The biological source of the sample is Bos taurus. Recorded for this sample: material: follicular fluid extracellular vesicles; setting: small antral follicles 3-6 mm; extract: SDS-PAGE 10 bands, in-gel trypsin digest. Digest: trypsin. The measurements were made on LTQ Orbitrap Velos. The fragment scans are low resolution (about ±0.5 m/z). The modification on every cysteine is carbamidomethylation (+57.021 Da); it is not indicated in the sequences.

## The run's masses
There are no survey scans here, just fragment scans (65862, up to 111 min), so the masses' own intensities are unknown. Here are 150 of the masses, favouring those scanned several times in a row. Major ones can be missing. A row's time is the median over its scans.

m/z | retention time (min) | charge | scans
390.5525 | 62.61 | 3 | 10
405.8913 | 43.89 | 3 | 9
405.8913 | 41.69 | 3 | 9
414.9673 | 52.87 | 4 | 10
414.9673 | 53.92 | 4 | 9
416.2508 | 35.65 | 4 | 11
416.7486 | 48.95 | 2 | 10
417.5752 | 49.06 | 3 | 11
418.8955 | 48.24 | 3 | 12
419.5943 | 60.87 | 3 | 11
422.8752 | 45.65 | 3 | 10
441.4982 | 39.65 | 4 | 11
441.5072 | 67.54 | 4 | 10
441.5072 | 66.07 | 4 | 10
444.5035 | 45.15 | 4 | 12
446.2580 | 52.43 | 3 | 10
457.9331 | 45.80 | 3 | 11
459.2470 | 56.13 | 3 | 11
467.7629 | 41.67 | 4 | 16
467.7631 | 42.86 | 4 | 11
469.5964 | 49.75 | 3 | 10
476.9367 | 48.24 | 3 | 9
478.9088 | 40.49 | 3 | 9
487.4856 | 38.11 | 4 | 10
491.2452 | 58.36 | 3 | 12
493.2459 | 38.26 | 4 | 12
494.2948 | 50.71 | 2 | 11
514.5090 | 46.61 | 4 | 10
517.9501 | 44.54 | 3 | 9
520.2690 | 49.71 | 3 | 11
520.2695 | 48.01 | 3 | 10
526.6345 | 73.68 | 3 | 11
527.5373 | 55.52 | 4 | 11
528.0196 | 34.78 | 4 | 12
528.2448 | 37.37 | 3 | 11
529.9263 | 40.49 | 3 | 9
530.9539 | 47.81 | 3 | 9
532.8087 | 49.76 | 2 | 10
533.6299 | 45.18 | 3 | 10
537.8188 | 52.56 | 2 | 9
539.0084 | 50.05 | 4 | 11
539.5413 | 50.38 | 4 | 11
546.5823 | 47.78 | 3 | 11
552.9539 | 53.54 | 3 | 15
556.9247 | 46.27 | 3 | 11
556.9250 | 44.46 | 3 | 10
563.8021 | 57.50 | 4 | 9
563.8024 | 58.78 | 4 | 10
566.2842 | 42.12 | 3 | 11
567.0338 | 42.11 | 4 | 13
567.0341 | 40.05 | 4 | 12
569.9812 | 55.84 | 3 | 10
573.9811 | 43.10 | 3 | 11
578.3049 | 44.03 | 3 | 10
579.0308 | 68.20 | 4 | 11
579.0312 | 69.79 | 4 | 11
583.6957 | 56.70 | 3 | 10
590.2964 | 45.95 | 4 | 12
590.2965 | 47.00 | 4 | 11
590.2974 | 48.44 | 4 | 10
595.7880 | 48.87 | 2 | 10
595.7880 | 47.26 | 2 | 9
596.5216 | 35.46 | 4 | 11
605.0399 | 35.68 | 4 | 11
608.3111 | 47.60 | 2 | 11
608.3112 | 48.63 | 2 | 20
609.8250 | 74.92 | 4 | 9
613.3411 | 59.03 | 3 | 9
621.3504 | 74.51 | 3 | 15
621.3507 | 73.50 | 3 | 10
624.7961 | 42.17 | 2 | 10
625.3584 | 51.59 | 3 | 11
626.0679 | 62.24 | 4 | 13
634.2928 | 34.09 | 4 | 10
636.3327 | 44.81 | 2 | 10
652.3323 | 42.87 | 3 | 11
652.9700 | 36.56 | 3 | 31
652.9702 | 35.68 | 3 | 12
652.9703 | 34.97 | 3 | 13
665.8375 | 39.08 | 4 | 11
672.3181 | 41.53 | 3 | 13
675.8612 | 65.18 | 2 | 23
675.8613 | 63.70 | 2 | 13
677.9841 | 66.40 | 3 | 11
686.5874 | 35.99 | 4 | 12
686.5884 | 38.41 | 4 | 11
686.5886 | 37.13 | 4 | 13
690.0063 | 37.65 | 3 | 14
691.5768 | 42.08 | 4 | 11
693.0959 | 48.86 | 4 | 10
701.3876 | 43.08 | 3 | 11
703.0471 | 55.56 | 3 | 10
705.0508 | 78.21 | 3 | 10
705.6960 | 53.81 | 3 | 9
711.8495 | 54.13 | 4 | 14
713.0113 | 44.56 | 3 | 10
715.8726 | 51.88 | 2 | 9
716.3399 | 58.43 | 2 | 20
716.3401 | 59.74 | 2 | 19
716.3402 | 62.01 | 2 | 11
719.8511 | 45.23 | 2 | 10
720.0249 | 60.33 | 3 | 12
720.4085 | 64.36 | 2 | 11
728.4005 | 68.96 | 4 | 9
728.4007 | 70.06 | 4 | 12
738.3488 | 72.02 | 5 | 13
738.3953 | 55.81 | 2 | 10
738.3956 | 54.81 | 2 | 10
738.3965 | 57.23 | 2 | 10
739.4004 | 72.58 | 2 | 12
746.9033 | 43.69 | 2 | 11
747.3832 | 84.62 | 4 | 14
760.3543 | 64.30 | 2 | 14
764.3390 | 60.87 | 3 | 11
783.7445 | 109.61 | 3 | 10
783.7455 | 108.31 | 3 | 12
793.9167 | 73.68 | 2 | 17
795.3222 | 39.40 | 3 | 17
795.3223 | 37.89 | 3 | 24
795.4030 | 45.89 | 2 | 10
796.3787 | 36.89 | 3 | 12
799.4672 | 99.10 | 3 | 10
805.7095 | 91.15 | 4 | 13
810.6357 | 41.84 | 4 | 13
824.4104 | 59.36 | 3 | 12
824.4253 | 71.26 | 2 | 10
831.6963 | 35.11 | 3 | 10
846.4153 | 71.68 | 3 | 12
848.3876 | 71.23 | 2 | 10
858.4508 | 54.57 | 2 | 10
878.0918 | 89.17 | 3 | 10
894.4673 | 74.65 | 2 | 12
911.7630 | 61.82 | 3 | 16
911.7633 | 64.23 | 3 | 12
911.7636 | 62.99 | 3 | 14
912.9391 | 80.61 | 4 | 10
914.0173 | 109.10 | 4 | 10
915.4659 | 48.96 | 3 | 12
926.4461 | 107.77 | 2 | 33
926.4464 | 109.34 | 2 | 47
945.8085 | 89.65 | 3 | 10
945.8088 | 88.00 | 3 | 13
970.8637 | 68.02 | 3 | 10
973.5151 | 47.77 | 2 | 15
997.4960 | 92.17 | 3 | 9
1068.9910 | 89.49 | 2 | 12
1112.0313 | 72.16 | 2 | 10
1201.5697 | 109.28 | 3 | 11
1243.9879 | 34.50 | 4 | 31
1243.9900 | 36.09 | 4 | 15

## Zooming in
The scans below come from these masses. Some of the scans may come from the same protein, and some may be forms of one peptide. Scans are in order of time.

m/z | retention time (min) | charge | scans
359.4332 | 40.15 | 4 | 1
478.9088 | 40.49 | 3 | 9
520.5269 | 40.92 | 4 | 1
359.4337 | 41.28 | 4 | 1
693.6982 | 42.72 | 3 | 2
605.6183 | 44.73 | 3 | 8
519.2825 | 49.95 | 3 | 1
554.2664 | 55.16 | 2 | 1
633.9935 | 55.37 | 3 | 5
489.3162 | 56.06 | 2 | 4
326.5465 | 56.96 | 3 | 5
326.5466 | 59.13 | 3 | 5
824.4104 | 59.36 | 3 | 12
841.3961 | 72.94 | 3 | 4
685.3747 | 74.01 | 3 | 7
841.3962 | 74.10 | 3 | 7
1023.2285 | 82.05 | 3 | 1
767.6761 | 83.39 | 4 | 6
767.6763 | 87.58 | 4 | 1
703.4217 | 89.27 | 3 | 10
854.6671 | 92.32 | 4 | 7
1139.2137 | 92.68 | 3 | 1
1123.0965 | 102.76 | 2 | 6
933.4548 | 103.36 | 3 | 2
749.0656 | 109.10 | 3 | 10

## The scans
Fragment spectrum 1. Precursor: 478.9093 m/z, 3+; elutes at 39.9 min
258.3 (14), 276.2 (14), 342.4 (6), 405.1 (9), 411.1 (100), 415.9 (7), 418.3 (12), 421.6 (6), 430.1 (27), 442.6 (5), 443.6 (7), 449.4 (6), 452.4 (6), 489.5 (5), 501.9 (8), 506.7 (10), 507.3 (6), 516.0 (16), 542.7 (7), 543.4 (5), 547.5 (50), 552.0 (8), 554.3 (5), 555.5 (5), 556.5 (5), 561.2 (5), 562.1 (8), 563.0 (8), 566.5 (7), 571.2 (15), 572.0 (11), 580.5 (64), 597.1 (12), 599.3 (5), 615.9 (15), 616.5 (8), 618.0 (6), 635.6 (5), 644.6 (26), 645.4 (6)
Ion assignments: 276.2 (y2) | 405.1 (y3) | 411.1 (y10^3) | 415.9 (b7^2) | 516.0 (b9^2) | 547.5 (y9^2) | 580.5 (b10^2) | 615.9 (y10^2) | 644.6 (y11^2 or b11^2)
Top hit: FGHGRFQTVEEK
Estimated probability: 0.99

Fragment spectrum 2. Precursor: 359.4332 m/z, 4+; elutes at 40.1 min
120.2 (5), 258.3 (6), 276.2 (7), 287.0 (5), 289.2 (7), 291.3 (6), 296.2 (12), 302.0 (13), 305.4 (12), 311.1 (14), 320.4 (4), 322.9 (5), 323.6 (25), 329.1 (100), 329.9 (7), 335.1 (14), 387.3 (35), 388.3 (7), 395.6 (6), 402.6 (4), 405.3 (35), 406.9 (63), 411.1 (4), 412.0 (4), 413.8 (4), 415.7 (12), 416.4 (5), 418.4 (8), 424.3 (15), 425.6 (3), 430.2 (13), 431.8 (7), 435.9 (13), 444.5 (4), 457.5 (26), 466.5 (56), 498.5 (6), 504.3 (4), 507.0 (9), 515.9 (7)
The same neutral mass as scan 1, at another charge and at about the same time. The peaks in common include scan 1's b7^2, b9^2, y2 and y3.
Ion assignments: 276.2 (y2) | 387.3 (b10^3) | 405.3 (y3) | 406.9 (b7-H2O^2) | 415.7 (b7^2) | 430.2 (y11^3 or b11^3) | 457.5 (b8-H2O^2) | 466.5 (b8^2) | 504.3 (y4) | 507.0 (b9-H2O^2) | 515.9 (b9^2)
Top hit: FGHGRFQTVEEK
Estimated probability: 0.99

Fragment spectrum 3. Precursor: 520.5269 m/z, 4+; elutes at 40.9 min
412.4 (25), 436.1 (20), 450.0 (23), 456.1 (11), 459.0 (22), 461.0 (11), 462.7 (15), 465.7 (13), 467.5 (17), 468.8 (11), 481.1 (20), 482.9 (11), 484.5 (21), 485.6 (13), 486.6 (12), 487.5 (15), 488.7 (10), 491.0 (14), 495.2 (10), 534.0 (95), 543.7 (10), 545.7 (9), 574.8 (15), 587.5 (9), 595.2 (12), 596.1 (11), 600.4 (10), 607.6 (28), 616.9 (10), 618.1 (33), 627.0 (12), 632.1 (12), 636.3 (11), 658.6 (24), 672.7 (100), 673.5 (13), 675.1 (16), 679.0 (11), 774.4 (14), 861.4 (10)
Ion assignments: 534.0 (b11^2) | 618.1 (b13^2) | 627.0 (y13^2) | 774.4 (y7)
Top hit: KREEAAAAAPAPAADDQGVLK
Estimated probability: 0.90

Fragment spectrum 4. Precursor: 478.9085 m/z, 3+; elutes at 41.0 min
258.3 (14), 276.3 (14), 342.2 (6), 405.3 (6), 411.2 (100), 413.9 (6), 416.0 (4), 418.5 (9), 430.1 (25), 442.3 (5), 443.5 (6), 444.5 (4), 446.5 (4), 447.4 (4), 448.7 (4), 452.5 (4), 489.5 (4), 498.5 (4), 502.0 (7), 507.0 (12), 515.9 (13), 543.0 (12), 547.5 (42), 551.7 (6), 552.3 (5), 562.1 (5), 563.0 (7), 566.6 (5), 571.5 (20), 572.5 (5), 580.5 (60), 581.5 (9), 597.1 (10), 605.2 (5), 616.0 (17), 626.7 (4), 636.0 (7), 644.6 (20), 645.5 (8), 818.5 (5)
Same neutral mass as scan 2, at another charge. Shared peaks include that scan's b7^2, b9^2, y2 and y3.
Ion assignments: 258.3 (y2-H2O) | 276.3 (y2) | 342.2 (b3) | 405.3 (y3) | 411.2 (y10^3) | 416.0 (b7^2) | 430.1 (y11^3) | 507.0 (b9-H2O^2) | 515.9 (b9^2) | 547.5 (y9^2) | 571.5 (b10-H2O^2) | 580.5 (b10^2) | 616.0 (y10^2) | 644.6 (y11^2)
Top hit: FGHGRFQTVEEK
Estimated probability: 0.99

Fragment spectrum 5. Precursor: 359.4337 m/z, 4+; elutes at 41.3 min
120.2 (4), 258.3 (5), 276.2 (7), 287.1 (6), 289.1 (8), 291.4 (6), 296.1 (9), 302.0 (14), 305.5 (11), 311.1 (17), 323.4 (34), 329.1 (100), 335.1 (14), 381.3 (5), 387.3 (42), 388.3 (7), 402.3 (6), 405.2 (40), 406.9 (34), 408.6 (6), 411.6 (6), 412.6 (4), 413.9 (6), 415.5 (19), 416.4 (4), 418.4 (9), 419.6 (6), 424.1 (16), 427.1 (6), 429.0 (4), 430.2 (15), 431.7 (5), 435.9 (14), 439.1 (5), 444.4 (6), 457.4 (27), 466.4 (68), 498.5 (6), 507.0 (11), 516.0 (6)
Same neutral mass as scan 1, in a different charge state. Recurring here: scan 1's b9^2, y2 and y3.
Ion assignments: 276.2 (y2) | 387.3 (b10^3) | 405.2 (y3) | 406.9 (b7-H2O^2) | 430.2 (y11^3 or b11^3) | 457.4 (b8-H2O^2) | 466.4 (b8^2) | 507.0 (b9-H2O^2) | 516.0 (b9^2)
Top hit: FGHGRFQTVEEK
Estimated probability: 0.90

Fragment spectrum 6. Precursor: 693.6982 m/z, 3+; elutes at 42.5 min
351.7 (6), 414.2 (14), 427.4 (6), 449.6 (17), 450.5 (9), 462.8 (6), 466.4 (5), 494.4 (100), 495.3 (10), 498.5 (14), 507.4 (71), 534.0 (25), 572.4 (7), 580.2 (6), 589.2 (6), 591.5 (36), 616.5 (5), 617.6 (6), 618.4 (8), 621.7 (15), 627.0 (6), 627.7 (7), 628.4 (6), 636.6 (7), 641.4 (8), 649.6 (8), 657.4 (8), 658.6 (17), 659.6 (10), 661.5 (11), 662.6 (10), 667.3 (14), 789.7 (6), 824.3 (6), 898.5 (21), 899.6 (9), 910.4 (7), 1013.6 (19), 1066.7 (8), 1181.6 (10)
Ion assignments: 414.2 (b3 or b8^2) | 498.5 (b10^2 or y10-H2O^2) | 507.4 (y10^2) | 534.0 (b11^2 or y11-H2O^2) | 591.5 (y12^2) | 627.0 (y13^2) | 641.4 (y6-H2O) | 657.4 (a6) | 667.3 (b6-H2O) | 910.4 (b19^2) | 1013.6 (y10) | 1066.7 (b11) | 1181.6 (y12)
Top hit: KREEAAAAAPAPAADDQGVLK
Estimated probability: 0.90

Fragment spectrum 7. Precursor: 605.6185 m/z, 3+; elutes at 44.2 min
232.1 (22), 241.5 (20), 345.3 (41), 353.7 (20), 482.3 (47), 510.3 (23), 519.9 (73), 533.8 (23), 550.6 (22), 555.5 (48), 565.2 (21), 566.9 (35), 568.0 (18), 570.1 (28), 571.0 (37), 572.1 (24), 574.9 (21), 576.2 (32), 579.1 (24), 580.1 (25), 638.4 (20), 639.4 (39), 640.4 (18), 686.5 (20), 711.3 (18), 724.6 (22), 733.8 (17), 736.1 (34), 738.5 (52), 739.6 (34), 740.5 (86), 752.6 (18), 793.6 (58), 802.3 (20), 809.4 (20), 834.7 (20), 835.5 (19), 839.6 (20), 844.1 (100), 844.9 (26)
Ion assignments: 232.1 (y2) | 345.3 (y3) | 482.3 (y4) | 724.6 (y6) | 736.1 (b12^2) | 793.6 (y13^2) | 839.6 (y7) | 844.1 (y14^2)
Top hit: KTTEEEEEDELHIGR
Estimated probability: 0.99

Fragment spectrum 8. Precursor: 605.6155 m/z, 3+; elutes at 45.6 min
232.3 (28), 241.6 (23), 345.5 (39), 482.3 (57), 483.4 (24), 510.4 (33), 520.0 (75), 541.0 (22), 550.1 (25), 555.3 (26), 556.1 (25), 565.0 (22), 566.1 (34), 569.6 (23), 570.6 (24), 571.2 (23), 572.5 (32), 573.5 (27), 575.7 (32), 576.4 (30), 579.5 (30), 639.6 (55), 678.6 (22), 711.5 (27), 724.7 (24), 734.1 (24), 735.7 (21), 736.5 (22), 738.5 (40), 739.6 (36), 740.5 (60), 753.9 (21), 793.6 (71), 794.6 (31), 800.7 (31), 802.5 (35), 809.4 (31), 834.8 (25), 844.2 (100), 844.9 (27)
Same precursor as scan 7. The peaks in common include that scan's b12^2, y2, y3, y4, y6, y13^2 and y14^2.
Ion assignments: 232.3 (y2) | 345.5 (y3) | 482.3 (y4) | 483.4 (y4 iso1) | 571.2 (b5-H2O) | 678.6 (y11^2) | 724.7 (y6) | 734.1 (y12-H2O^2) | 735.7 (b12^2) | 793.6 (y13^2) | 844.2 (y14^2)
Top hit: KTTEEEEEDELHIGR
Estimated probability: 0.99

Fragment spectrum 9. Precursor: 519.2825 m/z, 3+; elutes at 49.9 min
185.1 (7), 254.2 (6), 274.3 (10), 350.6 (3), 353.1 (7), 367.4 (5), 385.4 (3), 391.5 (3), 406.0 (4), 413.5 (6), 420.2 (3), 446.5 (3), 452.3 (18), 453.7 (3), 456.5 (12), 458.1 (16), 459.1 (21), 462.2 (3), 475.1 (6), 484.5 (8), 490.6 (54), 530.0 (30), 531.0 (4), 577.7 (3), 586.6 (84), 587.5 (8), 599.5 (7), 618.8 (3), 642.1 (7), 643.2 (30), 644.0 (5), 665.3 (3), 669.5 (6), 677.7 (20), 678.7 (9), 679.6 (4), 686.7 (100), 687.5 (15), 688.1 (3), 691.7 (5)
Ion assignments: 185.1 (b2) | 254.2 (b3-H2O) | 274.3 (y2) | 456.5 (y7^2) | 458.1 (y11^3) | 490.6 (y12^3) | 530.0 (y8^2) | 586.6 (y9^2) | 642.1 (b11^2) | 643.2 (y10^2) | 677.7 (y11-H2O^2 or y11-NH3^2) | 686.7 (y11^2)
Top hit: SPSLIFTNRHEVR
Estimated probability: 0.99

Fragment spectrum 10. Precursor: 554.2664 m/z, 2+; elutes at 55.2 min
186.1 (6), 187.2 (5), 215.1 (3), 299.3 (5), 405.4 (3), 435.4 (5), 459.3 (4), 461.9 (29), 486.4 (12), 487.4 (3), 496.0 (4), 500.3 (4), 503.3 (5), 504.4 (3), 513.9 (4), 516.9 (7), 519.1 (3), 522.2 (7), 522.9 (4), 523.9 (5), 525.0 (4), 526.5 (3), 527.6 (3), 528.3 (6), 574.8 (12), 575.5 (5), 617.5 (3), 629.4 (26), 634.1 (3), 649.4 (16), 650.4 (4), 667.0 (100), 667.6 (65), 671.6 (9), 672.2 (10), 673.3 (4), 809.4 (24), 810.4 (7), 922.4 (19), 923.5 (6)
Ion assignments: 186.1 (b2) | 299.3 (b3) | 405.4 (y6^2) | 435.4 (y3) | 459.3 (b4) | 461.9 (y7^2) | 649.4 (y5) | 650.4 (y5 iso1) | 809.4 (y6) | 810.4 (y6 iso1) | 922.4 (y7) | 923.5 (y7 iso1)
Top hit: GQLCVDLM(ox)R
Estimated probability: 0.99

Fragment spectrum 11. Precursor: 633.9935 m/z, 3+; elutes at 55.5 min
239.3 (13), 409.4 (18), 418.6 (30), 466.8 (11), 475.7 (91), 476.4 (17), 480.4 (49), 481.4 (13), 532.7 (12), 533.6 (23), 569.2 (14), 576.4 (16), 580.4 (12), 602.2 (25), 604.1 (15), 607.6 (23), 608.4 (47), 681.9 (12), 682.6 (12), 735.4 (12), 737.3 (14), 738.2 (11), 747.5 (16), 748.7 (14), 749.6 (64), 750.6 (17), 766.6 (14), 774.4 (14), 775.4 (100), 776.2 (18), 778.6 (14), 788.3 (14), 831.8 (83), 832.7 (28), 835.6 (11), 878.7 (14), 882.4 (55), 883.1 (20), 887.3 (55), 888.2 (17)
Ion assignments: 239.3 (b2) | 409.4 (y3 or b4) | 475.7 (y9^2) | 480.4 (y4) | 481.4 (y4 iso1) | 533.6 (b10^2) | 576.4 (b17^3) | 608.4 (y5) | 681.9 (y13^2) | 747.5 (b7-H2O) | 778.6 (y7) | 831.8 (y16^2) | 835.6 (y8) | 882.4 (y17^2)
Top hit: HTLGENIADNGGLKAAYR
Estimated probability: 0.99

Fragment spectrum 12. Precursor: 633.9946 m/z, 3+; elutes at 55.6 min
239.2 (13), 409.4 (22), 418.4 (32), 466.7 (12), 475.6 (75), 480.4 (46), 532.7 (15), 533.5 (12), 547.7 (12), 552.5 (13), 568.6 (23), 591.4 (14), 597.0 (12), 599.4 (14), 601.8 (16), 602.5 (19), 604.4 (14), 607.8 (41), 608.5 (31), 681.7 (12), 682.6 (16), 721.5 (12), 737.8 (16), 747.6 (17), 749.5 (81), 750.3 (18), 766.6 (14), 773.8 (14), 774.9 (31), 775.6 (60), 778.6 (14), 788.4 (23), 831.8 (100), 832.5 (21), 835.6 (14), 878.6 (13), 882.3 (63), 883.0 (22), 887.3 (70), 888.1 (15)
Same precursor as scan 11 and at about the same time. Recurring here: that scan's b2, y4, y5, y7, y8, y9^2, y16^2 and y17^2.
Ion assignments: 239.2 (b2) | 409.4 (y3 or b4) | 418.4 (y8^2) | 475.6 (y9^2) | 480.4 (y4) | 568.6 (y11^2) | 591.4 (y5-NH3) | 608.5 (y5) | 721.5 (y6) | 747.6 (b7-H2O) | 774.9 (y15^2) | 778.6 (y7) | 831.8 (y16^2) | 835.6 (y8) | 882.3 (y17^2)
Top hit: HTLGENIADNGGLKAAYR
Estimated probability: 0.99

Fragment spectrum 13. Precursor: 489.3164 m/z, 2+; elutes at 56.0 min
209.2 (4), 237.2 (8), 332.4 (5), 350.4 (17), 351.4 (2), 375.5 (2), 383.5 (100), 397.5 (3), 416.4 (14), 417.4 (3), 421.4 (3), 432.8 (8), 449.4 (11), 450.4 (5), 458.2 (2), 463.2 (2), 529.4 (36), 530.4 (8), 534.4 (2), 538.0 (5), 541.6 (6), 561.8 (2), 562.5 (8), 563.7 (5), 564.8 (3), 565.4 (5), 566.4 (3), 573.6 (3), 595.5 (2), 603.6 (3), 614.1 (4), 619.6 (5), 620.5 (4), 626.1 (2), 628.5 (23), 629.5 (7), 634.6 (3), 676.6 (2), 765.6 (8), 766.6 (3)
Ion assignments: 332.4 (b3-H2O) | 350.4 (b3) | 351.4 (b3 iso1) | 383.5 (y7^2) | 416.4 (y4) | 417.4 (y4 iso1) | 421.4 (a4) | 432.8 (y8^2) | 449.4 (b4) | 450.4 (b4 iso1) | 529.4 (y5) | 530.4 (y5 iso1) | 562.5 (b5) | 619.6 (b6) | 628.5 (y6) | 629.5 (y6 iso1) | 765.6 (y7) | 766.6 (y7 iso1)
Top hit: LVHVIGALR
Estimated probability: 0.99

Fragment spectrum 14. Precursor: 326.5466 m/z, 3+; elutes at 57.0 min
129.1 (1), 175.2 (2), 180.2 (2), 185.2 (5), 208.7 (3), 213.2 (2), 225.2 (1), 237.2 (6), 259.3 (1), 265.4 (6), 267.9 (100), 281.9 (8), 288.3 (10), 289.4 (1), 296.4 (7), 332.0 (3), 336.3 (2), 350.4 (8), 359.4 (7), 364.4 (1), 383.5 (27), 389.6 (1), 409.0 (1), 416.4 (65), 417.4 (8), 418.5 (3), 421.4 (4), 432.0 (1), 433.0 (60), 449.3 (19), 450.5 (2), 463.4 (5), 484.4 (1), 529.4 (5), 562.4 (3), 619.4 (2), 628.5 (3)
The same neutral mass as scan 13, in a different charge state. Shared peaks include scan 13's b3, b4, b5, y4, y5, y6, y7^2 and y8^2.
Ion assignments: 185.2 (a2) | 208.7 (y4^2) | 265.4 (y5^2) | 281.9 (b5^2) | 288.3 (y2) | 350.4 (b3) | 359.4 (y3) | 383.5 (y7^2) | 416.4 (y4) | 417.4 (y4 iso1) | 433.0 (y8^2) | 449.3 (b4) | 450.5 (b4 iso1) | 529.4 (y5) | 562.4 (b5) | 628.5 (y6)
Top hit: LVHVIGALR
Estimated probability: 0.99

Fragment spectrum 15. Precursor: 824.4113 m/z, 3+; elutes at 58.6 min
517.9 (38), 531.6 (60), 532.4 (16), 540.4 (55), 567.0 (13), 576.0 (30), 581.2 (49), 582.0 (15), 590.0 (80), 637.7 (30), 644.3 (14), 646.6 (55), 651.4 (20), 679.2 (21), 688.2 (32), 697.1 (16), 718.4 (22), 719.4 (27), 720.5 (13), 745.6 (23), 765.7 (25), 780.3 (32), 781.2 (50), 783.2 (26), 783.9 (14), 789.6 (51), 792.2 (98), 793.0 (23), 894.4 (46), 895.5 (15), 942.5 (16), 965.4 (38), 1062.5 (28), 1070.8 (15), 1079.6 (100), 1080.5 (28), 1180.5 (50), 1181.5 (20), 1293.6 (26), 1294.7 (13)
Ion assignments: 540.4 (b9^2 or y9^2) | 590.0 (b10^2) | 646.6 (b11^2) | 651.4 (y5) | 697.1 (y12^2 or b12^2) | 765.7 (y13^2) | 780.3 (y6) | 789.6 (b14^2) | 894.4 (y7) | 895.5 (y7 iso1) | 942.5 (b8) | 965.4 (y8) | 1062.5 (b9-NH3 or y9-NH3) | 1070.8 (y18-H2O^2) | 1180.5 (y10) | 1181.5 (y10 iso1) | 1293.6 (y11) | 1294.7 (y11 iso1)
Top hit: QGQPIRFDHVITNANENYQAR
Estimated probability: 0.90

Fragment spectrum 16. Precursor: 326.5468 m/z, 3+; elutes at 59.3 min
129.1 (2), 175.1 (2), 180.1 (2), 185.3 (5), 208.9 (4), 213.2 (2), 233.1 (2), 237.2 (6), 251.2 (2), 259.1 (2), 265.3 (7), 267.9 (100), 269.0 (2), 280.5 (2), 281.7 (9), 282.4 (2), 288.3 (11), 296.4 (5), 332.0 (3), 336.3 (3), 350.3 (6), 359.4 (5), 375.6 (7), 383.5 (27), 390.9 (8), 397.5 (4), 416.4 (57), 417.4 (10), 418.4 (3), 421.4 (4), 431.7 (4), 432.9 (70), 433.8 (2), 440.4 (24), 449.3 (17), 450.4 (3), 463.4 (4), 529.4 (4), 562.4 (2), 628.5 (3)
The same neutral mass as scan 13, at another charge, but 3 min later. Shared peaks include scan 13's b3, b4, b5, y4, y5, y6, y7^2 and y8^2.
Ion assignments: 185.3 (a2) | 208.9 (y4^2) | 213.2 (b2) | 265.3 (y5^2) | 281.7 (b5^2) | 288.3 (y2) | 350.3 (b3) | 359.4 (y3) | 383.5 (y7^2) | 416.4 (y4) | 417.4 (y4 iso1) | 432.9 (y8^2) | 449.3 (b4) | 450.4 (b4 iso1) | 529.4 (y5) | 562.4 (b5) | 628.5 (y6)
Top hit: LVHVIGALR
Estimated probability: 0.99

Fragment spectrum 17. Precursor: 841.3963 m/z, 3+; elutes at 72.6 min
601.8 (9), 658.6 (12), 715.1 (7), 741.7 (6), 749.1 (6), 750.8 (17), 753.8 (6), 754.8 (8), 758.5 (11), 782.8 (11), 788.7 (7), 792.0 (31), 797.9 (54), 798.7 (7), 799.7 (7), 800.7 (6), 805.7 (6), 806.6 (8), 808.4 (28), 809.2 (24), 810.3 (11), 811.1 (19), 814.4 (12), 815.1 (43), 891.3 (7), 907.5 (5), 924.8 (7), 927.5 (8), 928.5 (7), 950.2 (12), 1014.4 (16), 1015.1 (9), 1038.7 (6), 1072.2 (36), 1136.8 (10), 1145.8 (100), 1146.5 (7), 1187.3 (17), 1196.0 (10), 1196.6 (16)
Ion assignments: 601.8 (b10^2) | 658.6 (b11^2) | 750.8 (b13^2) | 797.9 (b21^3) | 808.4 (b14^2) | 907.5 (y8) | 950.2 (b17^2) | 1014.4 (b18^2) | 1072.2 (b19^2) | 1136.8 (b20-H2O^2) | 1145.8 (b20^2) | 1187.3 (b21-H2O^2) | 1196.0 (b21^2)
Top hit: KRNVPSYNQDLGQDGPEEDFTI
Estimated probability: 0.90

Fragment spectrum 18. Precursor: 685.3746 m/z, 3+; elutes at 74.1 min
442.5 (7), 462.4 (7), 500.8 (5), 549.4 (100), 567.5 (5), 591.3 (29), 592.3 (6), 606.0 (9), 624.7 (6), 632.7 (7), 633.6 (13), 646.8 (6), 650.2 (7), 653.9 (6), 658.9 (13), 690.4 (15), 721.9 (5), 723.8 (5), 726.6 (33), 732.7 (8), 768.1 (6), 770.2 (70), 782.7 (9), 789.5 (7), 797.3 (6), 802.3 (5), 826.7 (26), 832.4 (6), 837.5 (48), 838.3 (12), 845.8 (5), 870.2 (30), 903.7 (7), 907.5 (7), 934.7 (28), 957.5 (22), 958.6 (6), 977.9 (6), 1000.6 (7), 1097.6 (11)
Ion assignments: 462.4 (y4) | 500.8 (y9^2) | 549.4 (y10^2) | 567.5 (b11-H2O^2) | 591.3 (y5) | 592.3 (y5 iso1) | 606.0 (y11^2) | 633.6 (b12^2) | 690.4 (y6) | 726.6 (y13^2) | 732.7 (b14^2) | 770.2 (y14^2) | 789.5 (y7) | 826.7 (y15^2) | 870.2 (y16^2) | 903.7 (y8) | 934.7 (y17^2) | 957.5 (b9) | 958.6 (b9 iso1) | 1000.6 (y9) | 1097.6 (y10)
Top hit: VSESLSLKLPPNVVEESAR
Estimated probability: 0.99

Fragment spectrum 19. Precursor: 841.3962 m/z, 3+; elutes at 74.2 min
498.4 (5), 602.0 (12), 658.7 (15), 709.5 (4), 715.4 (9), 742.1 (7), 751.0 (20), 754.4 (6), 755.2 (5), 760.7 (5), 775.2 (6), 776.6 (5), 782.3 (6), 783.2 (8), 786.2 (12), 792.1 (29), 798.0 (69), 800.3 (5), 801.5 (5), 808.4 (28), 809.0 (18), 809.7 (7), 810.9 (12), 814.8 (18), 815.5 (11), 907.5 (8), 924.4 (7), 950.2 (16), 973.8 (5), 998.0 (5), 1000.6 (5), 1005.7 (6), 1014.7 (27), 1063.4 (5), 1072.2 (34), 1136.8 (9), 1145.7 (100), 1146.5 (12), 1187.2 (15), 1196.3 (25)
The same precursor as scan 17, but 2 min later. Shared peaks include that scan's b14^2, b17^2, b18^2, b19^2, b20^2, b21^2, b21^3 and y8.
Ion assignments: 498.4 (b4) | 602.0 (b10^2) | 658.7 (b11^2) | 715.4 (b19^3) | 742.1 (b13-H2O^2) | 751.0 (b13^2) | 798.0 (b21^3) | 808.4 (b14^2) | 907.5 (y8) | 950.2 (b17^2) | 1014.7 (b18^2) | 1072.2 (b19^2) | 1136.8 (b20-H2O^2) | 1145.7 (b20^2) | 1187.2 (b21-H2O^2) | 1196.3 (b21^2)
Top hit: KRNVPSYNQDLGQDGPEEDFTI
Estimated probability: 0.90

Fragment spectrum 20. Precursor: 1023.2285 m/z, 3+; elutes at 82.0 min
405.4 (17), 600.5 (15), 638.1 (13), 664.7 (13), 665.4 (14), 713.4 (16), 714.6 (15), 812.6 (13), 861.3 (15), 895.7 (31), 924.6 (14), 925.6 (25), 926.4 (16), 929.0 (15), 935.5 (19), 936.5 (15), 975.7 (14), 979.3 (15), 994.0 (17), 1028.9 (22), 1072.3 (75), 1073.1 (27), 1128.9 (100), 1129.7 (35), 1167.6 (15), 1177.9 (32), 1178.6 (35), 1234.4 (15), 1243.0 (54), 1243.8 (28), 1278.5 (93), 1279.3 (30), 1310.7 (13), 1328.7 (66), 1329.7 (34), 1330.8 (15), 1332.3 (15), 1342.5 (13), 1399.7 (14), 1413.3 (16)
Ion assignments: 405.4 (y4) | 713.4 (b7) | 925.6 (b9) | 926.4 (b9 iso1) | 929.0 (y27^3) | 1028.9 (y20^2) | 1072.3 (y21^2) | 1128.9 (y22^2) | 1178.6 (y23^2) | 1243.0 (y24^2) | 1278.5 (y25^2) | 1310.7 (y13-H2O) | 1328.7 (y13) | 1329.7 (y13 iso1) | 1332.3 (b26^2) | 1342.5 (y26^2)
Top hit: VIATKAEVLSPVVSVFVPPRNSLSGDGNSK
Estimated probability: 0.90

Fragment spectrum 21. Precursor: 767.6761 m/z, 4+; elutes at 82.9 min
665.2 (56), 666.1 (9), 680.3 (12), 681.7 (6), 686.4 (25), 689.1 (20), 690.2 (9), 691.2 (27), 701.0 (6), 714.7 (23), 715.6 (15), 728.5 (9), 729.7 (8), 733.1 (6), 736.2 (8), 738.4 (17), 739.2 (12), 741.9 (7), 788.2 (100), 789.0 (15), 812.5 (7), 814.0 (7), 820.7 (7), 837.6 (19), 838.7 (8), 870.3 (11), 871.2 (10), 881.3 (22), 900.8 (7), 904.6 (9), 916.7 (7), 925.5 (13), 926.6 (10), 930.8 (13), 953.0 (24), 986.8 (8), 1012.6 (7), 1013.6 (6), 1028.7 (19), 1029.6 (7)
Ion assignments: 665.2 (y13^2) | 788.2 (y15^2) | 812.5 (b8) | 837.6 (y16^2) | 881.3 (y17^2) | 925.5 (b9) | 926.6 (b9 iso1) | 930.8 (y18^2) | 1012.6 (b10) | 1013.6 (b10 iso1) | 1028.7 (y20^2)
Top hit: VIATKAEVLSPVVSVFVPPRNSLSGDGNSK
Estimated probability: 0.90

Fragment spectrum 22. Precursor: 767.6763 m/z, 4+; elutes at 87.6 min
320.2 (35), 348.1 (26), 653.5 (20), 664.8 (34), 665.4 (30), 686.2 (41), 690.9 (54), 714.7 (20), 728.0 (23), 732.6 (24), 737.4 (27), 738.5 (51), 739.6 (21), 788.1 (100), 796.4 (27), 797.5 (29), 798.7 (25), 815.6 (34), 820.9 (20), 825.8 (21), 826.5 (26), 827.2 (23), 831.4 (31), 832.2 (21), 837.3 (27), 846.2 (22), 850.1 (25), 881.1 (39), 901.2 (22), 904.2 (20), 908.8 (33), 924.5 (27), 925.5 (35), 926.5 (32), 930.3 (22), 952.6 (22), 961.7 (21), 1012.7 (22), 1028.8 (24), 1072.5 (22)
The same precursor as scan 21, but 5 min later. The peaks in common include that scan's b9, b10, y13^2, y15^2, y16^2, y17^2, y18^2 and y20^2.
Ion assignments: 348.1 (y3) | 664.8 (y13^2) | 686.2 (y20^3) | 738.5 (b15-H2O^2) | 788.1 (y15^2) | 820.9 (b16^2) | 831.4 (b24^3) | 837.3 (y16^2) | 881.1 (y17^2) | 925.5 (b9) | 930.3 (y18^2) | 952.6 (y28^3) | 1012.7 (b10) | 1028.8 (y20^2) | 1072.5 (y21^2)
Top hit: VIATKAEVLSPVVSVFVPPRNSLSGDGNSK
Estimated probability: 0.90

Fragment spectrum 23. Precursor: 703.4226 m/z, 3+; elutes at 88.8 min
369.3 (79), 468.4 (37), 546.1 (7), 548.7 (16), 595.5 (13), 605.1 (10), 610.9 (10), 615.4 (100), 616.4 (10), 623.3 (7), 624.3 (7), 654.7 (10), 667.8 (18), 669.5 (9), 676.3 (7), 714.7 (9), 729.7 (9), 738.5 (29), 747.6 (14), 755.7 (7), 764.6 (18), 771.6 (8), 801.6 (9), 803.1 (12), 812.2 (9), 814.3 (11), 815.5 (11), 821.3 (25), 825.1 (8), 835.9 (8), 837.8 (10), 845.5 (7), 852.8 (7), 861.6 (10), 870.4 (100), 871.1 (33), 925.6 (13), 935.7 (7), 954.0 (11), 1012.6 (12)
Compared with scan 20, the neutral mass is about 959.42 Da lighter. The peaks in common include that scan's b9. Moved by the same mass, divided by the ion's charge: scan 20's y13 to 369.3 (y3 here), y20^2 to 548.7 (y10^2 here).
Ion assignments: 369.3 (y3) | 468.4 (y4) | 548.7 (y10^2) | 605.1 (b12^2) | 615.4 (y5) | 616.4 (y5 iso1) | 654.7 (b13^2) | 738.5 (b15-H2O^2) | 747.6 (b15^2) | 801.6 (y7) | 812.2 (b16-H2O^2) | 821.3 (b16^2) | 861.6 (b17-H2O^2) | 870.4 (b17^2) | 925.6 (b9) | 1012.6 (b10)
Top hit: VIATKAEVLSPVVSVFVPPR
Estimated probability: 0.90

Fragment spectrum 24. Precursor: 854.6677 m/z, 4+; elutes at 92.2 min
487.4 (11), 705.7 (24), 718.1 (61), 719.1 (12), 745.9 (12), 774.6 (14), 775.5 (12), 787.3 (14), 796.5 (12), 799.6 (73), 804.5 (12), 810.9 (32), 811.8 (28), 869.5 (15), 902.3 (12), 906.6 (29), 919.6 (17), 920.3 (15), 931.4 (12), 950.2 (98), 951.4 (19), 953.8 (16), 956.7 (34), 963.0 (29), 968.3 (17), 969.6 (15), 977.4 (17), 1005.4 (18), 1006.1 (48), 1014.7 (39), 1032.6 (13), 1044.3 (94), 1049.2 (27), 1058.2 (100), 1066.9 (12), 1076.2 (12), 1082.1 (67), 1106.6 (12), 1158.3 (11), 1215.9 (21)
Ion assignments: 487.4 (y8^2) | 718.1 (y12^2) | 799.6 (y13^2) | 810.9 (y21^3) | 869.5 (b8-H2O) | 906.6 (y15^2) | 950.2 (y16^2) | 963.0 (y25^3) | 1006.1 (y26^3) | 1014.7 (y17^2) | 1044.3 (y27^3) | 1049.2 (y18-H2O^2 or b28^3) | 1058.2 (y18^2) | 1082.1 (y28^3) | 1158.3 (y20^2) | 1215.9 (y21^2)
Top hit: ATLDEEDLVDSLSESDVYPNHLQVNFRGPR
Estimated probability: 0.99

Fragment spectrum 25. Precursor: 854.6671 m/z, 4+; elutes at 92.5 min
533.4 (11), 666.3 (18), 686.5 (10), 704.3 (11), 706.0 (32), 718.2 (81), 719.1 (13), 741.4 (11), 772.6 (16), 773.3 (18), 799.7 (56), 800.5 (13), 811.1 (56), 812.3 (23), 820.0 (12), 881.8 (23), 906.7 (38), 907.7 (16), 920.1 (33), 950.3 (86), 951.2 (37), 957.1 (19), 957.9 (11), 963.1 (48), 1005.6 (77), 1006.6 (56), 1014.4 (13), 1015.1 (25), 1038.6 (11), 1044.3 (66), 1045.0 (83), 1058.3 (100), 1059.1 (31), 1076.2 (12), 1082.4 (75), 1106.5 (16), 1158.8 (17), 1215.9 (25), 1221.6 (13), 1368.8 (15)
Same precursor as scan 24 and at about the same time. Recurring here: that scan's y15^2, y16^2, y17^2, y18^2, y21^2, y21^3, y25^3 and y27^3.
Ion assignments: 706.0 (y18^3) | 718.2 (y12^2) | 772.6 (y20^3) | 799.7 (y13^2) | 811.1 (y21^3) | 881.8 (y23^3) | 906.7 (y15^2) | 920.1 (y24^3) | 950.3 (y16^2) | 963.1 (y25^3) | 1014.4 (y17^2) | 1044.3 (y27^3) | 1058.3 (y18^2) | 1215.9 (y21^2)
Top hit: ATLDEEDLVDSLSESDVYPNHLQVNFRGPR
Estimated probability: 0.99

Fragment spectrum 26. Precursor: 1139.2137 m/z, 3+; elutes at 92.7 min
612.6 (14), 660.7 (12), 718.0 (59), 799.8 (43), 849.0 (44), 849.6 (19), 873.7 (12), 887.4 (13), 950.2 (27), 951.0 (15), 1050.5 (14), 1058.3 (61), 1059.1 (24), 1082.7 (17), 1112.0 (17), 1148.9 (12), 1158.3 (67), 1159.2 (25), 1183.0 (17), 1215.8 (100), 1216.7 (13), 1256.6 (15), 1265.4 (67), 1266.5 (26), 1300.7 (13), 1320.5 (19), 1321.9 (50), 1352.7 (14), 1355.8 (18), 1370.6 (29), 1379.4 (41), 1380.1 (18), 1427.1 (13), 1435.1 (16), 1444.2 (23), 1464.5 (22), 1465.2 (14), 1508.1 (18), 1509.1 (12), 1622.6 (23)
The same neutral mass as scan 25, at another charge and at about the same time. Shared peaks include that scan's y12^2, y13^2, y16^2, y18^2 and y21^2.
Ion assignments: 612.6 (y10^2) | 718.0 (y12^2) | 799.8 (y13^2) | 849.0 (y14^2) | 887.4 (b8) | 950.2 (y16^2) | 1058.3 (y18^2) | 1158.3 (y20^2) | 1215.8 (y21^2) | 1265.4 (y22^2) | 1321.9 (y23^2) | 1379.4 (y24^2) | 1444.2 (y25^2) | 1508.1 (y26^2) | 1622.6 (y28^2)
Top hit: ATLDEEDLVDSLSESDVYPNHLQVNFRGPR
Estimated probability: 0.90

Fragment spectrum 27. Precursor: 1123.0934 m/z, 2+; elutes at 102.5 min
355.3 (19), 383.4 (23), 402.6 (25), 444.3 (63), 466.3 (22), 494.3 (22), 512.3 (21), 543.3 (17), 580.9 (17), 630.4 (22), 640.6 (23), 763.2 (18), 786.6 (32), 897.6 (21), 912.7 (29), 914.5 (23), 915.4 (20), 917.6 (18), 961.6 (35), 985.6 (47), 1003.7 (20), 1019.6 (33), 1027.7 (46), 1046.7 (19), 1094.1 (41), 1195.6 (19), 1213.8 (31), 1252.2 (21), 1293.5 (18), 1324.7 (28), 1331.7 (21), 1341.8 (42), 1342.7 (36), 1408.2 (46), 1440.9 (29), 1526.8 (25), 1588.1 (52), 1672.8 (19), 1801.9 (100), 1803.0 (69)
Ion assignments: 355.3 (b4-H2O) | 444.3 (y4 or b5) | 630.4 (y6) | 640.6 (b7-H2O) | 786.6 (y7) | 897.6 (y8-NH3) | 914.5 (y8) | 985.6 (y17^2) | 1027.7 (y9) | 1213.8 (y10) | 1324.7 (y11-NH3) | 1331.7 (b12) | 1341.8 (y11) | 1342.7 (y11 iso1) | 1440.9 (y12) | 1588.1 (y13) | 1672.8 (b15) | 1801.9 (y15 or b16)
Top hit: GFAPADVFVQWLQRGEPVTK
Estimated probability: 0.99

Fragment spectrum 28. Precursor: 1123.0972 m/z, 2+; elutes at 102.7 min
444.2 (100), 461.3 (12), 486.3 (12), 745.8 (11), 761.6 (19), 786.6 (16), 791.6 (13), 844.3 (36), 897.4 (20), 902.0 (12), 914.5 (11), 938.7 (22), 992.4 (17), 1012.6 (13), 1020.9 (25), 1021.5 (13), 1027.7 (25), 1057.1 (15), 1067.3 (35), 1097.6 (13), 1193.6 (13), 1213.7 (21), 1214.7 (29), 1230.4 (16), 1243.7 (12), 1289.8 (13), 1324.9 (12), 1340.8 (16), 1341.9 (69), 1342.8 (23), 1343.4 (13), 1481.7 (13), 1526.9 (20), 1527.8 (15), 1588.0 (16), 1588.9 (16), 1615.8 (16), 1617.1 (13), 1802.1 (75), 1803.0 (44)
Same precursor as scan 27 and at about the same time. The peaks in common include that scan's y7, y8, y9, y10, y11 and y13.
Ion assignments: 444.2 (b5 or y4) | 786.6 (y7) | 844.3 (y14^2) | 897.4 (y8-NH3) | 914.5 (y8) | 1021.5 (y18^2) | 1027.7 (y9) | 1213.7 (y10) | 1324.9 (y11-NH3) | 1341.9 (y11) | 1342.8 (y11 iso1) | 1588.0 (y13) | 1588.9 (y13 iso1) | 1615.8 (b14) | 1802.1 (y15) | 1803.0 (y15 iso1)
Top hit: GFAPADVFVQWLQRGEPVTK
Estimated probability: 0.90

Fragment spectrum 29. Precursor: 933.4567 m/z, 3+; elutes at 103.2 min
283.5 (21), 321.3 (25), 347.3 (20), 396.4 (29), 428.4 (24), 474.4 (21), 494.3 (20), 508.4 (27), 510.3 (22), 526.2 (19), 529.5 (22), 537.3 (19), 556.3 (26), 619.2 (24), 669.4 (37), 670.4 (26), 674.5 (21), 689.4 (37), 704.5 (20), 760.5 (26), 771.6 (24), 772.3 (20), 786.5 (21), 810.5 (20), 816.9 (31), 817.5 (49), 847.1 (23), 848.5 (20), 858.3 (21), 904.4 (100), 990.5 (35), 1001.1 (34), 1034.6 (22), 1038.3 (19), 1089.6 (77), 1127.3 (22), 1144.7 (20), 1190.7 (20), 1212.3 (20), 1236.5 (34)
Ion assignments: 428.4 (b5-H2O) | 556.3 (b6-H2O) | 669.4 (b7-H2O) | 689.4 (y6) | 760.5 (y7) | 817.5 (y8) | 904.4 (y9) | 990.5 (b9) | 1089.6 (y11) | 1236.5 (y12)
Top hit: SGPFGQIFRPDNFVFGQSGAGNNWAK
Estimated probability: 0.90

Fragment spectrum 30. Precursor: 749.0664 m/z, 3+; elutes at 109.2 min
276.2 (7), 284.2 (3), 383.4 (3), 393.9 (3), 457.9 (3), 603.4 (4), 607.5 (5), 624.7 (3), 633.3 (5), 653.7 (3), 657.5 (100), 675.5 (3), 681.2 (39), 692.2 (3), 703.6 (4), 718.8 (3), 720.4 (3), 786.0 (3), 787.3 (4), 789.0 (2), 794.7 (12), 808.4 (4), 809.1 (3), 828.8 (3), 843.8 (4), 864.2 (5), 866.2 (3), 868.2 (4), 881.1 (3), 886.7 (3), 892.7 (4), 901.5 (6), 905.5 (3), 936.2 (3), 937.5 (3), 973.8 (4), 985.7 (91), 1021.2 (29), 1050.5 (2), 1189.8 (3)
Ion assignments: 276.2 (b3) | 393.9 (y7^2) | 457.9 (y8^2) | 607.5 (y10^2) | 657.5 (y17^3 or b12-H2O^2) | 681.2 (y18^3) | 787.3 (b8-H2O) | 794.7 (y13^2) | 808.4 (b14^2) | 985.7 (y17^2) | 1021.2 (y18^2)
Top hit: GFAPADVFVQWLQRGEPVTK
Estimated probability: 0.99

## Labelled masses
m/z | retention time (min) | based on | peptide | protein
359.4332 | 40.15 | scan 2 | FGHGRFQTVEEK | RPL3
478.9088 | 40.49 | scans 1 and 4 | FGHGRFQTVEEK | RPL3
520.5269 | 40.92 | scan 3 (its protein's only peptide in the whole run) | KREEAAAAAPAPAADDQGVLK | MTDH (rests on one peptide)
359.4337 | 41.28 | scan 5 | FGHGRFQTVEEK | RPL3
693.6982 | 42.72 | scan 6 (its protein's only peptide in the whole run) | KREEAAAAAPAPAADDQGVLK | MTDH (rests on one peptide)
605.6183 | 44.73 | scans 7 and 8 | KTTEEEEEDELHIGR | LRP8
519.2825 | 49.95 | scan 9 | SPSLIFTNRHEVR | LRP8
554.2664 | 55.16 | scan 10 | GQLCVDLM(ox)R | C1QB
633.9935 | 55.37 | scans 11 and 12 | HTLGENIADNGGLKAAYR | ECE1
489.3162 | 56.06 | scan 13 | LVHVIGALR | TMEM43
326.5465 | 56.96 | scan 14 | LVHVIGALR | TMEM43
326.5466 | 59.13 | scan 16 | LVHVIGALR | TMEM43
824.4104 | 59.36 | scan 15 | QGQPIRFDHVITNANENYQAR | C1QB
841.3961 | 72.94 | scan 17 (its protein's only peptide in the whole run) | KRNVPSYNQDLGQDGPEEDFTI | SRGN (rests on one peptide)
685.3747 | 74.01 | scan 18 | VSESLSLKLPPNVVEESAR | A2M
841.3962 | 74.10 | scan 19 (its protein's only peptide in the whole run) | KRNVPSYNQDLGQDGPEEDFTI | SRGN (rests on one peptide)
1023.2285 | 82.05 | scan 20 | VIATKAEVLSPVVSVFVPPRNSLSGDGNSK | Ig mu chain C region (G5E513)
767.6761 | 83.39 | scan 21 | VIATKAEVLSPVVSVFVPPRNSLSGDGNSK | Ig mu chain C region (G5E513)
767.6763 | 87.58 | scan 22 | VIATKAEVLSPVVSVFVPPRNSLSGDGNSK | Ig mu chain C region (G5E513)
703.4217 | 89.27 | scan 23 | VIATKAEVLSPVVSVFVPPR | Ig mu chain C region (G5E513)
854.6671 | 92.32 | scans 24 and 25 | ATLDEEDLVDSLSESDVYPNHLQVNFRGPR | ECE1
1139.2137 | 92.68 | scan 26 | ATLDEEDLVDSLSESDVYPNHLQVNFRGPR | ECE1
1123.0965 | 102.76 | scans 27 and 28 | GFAPADVFVQWLQRGEPVTK | Ig mu chain C region (G5E513)
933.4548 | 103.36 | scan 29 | SGPFGQIFRPDNFVFGQSGAGNNWAK | TUBB5 (or a close relative)
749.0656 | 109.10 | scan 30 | GFAPADVFVQWLQRGEPVTK | Ig mu chain C region (G5E513)

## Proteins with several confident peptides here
- Scans 7, 8 and 9: 2 peptides of Low-density lipoprotein receptor-related protein 8 (LRP8, F6PYA5). These scans cover residues 415-427 and 862-876 of its 957 residues.
- Scans 10 and 15: 2 peptides of Complement C1q subcomponent subunit B (C1QB, Q2KIV9). These scans cover residues 130-150 and 172-180 of its 247 residues.
- Scans 11, 12, 24, 25 and 26: 2 peptides of Endothelin-converting enzyme 1 (ECE1, P42891). These scans cover residues 8-37 and 647-664 of its 754 residues.
- Scans 20, 21, 22, 23, 27, 28 and 30: 3 peptides of Ig mu chain C region (G5E513). These scans cover residues 117-146 and 369-388 of its 467 residues.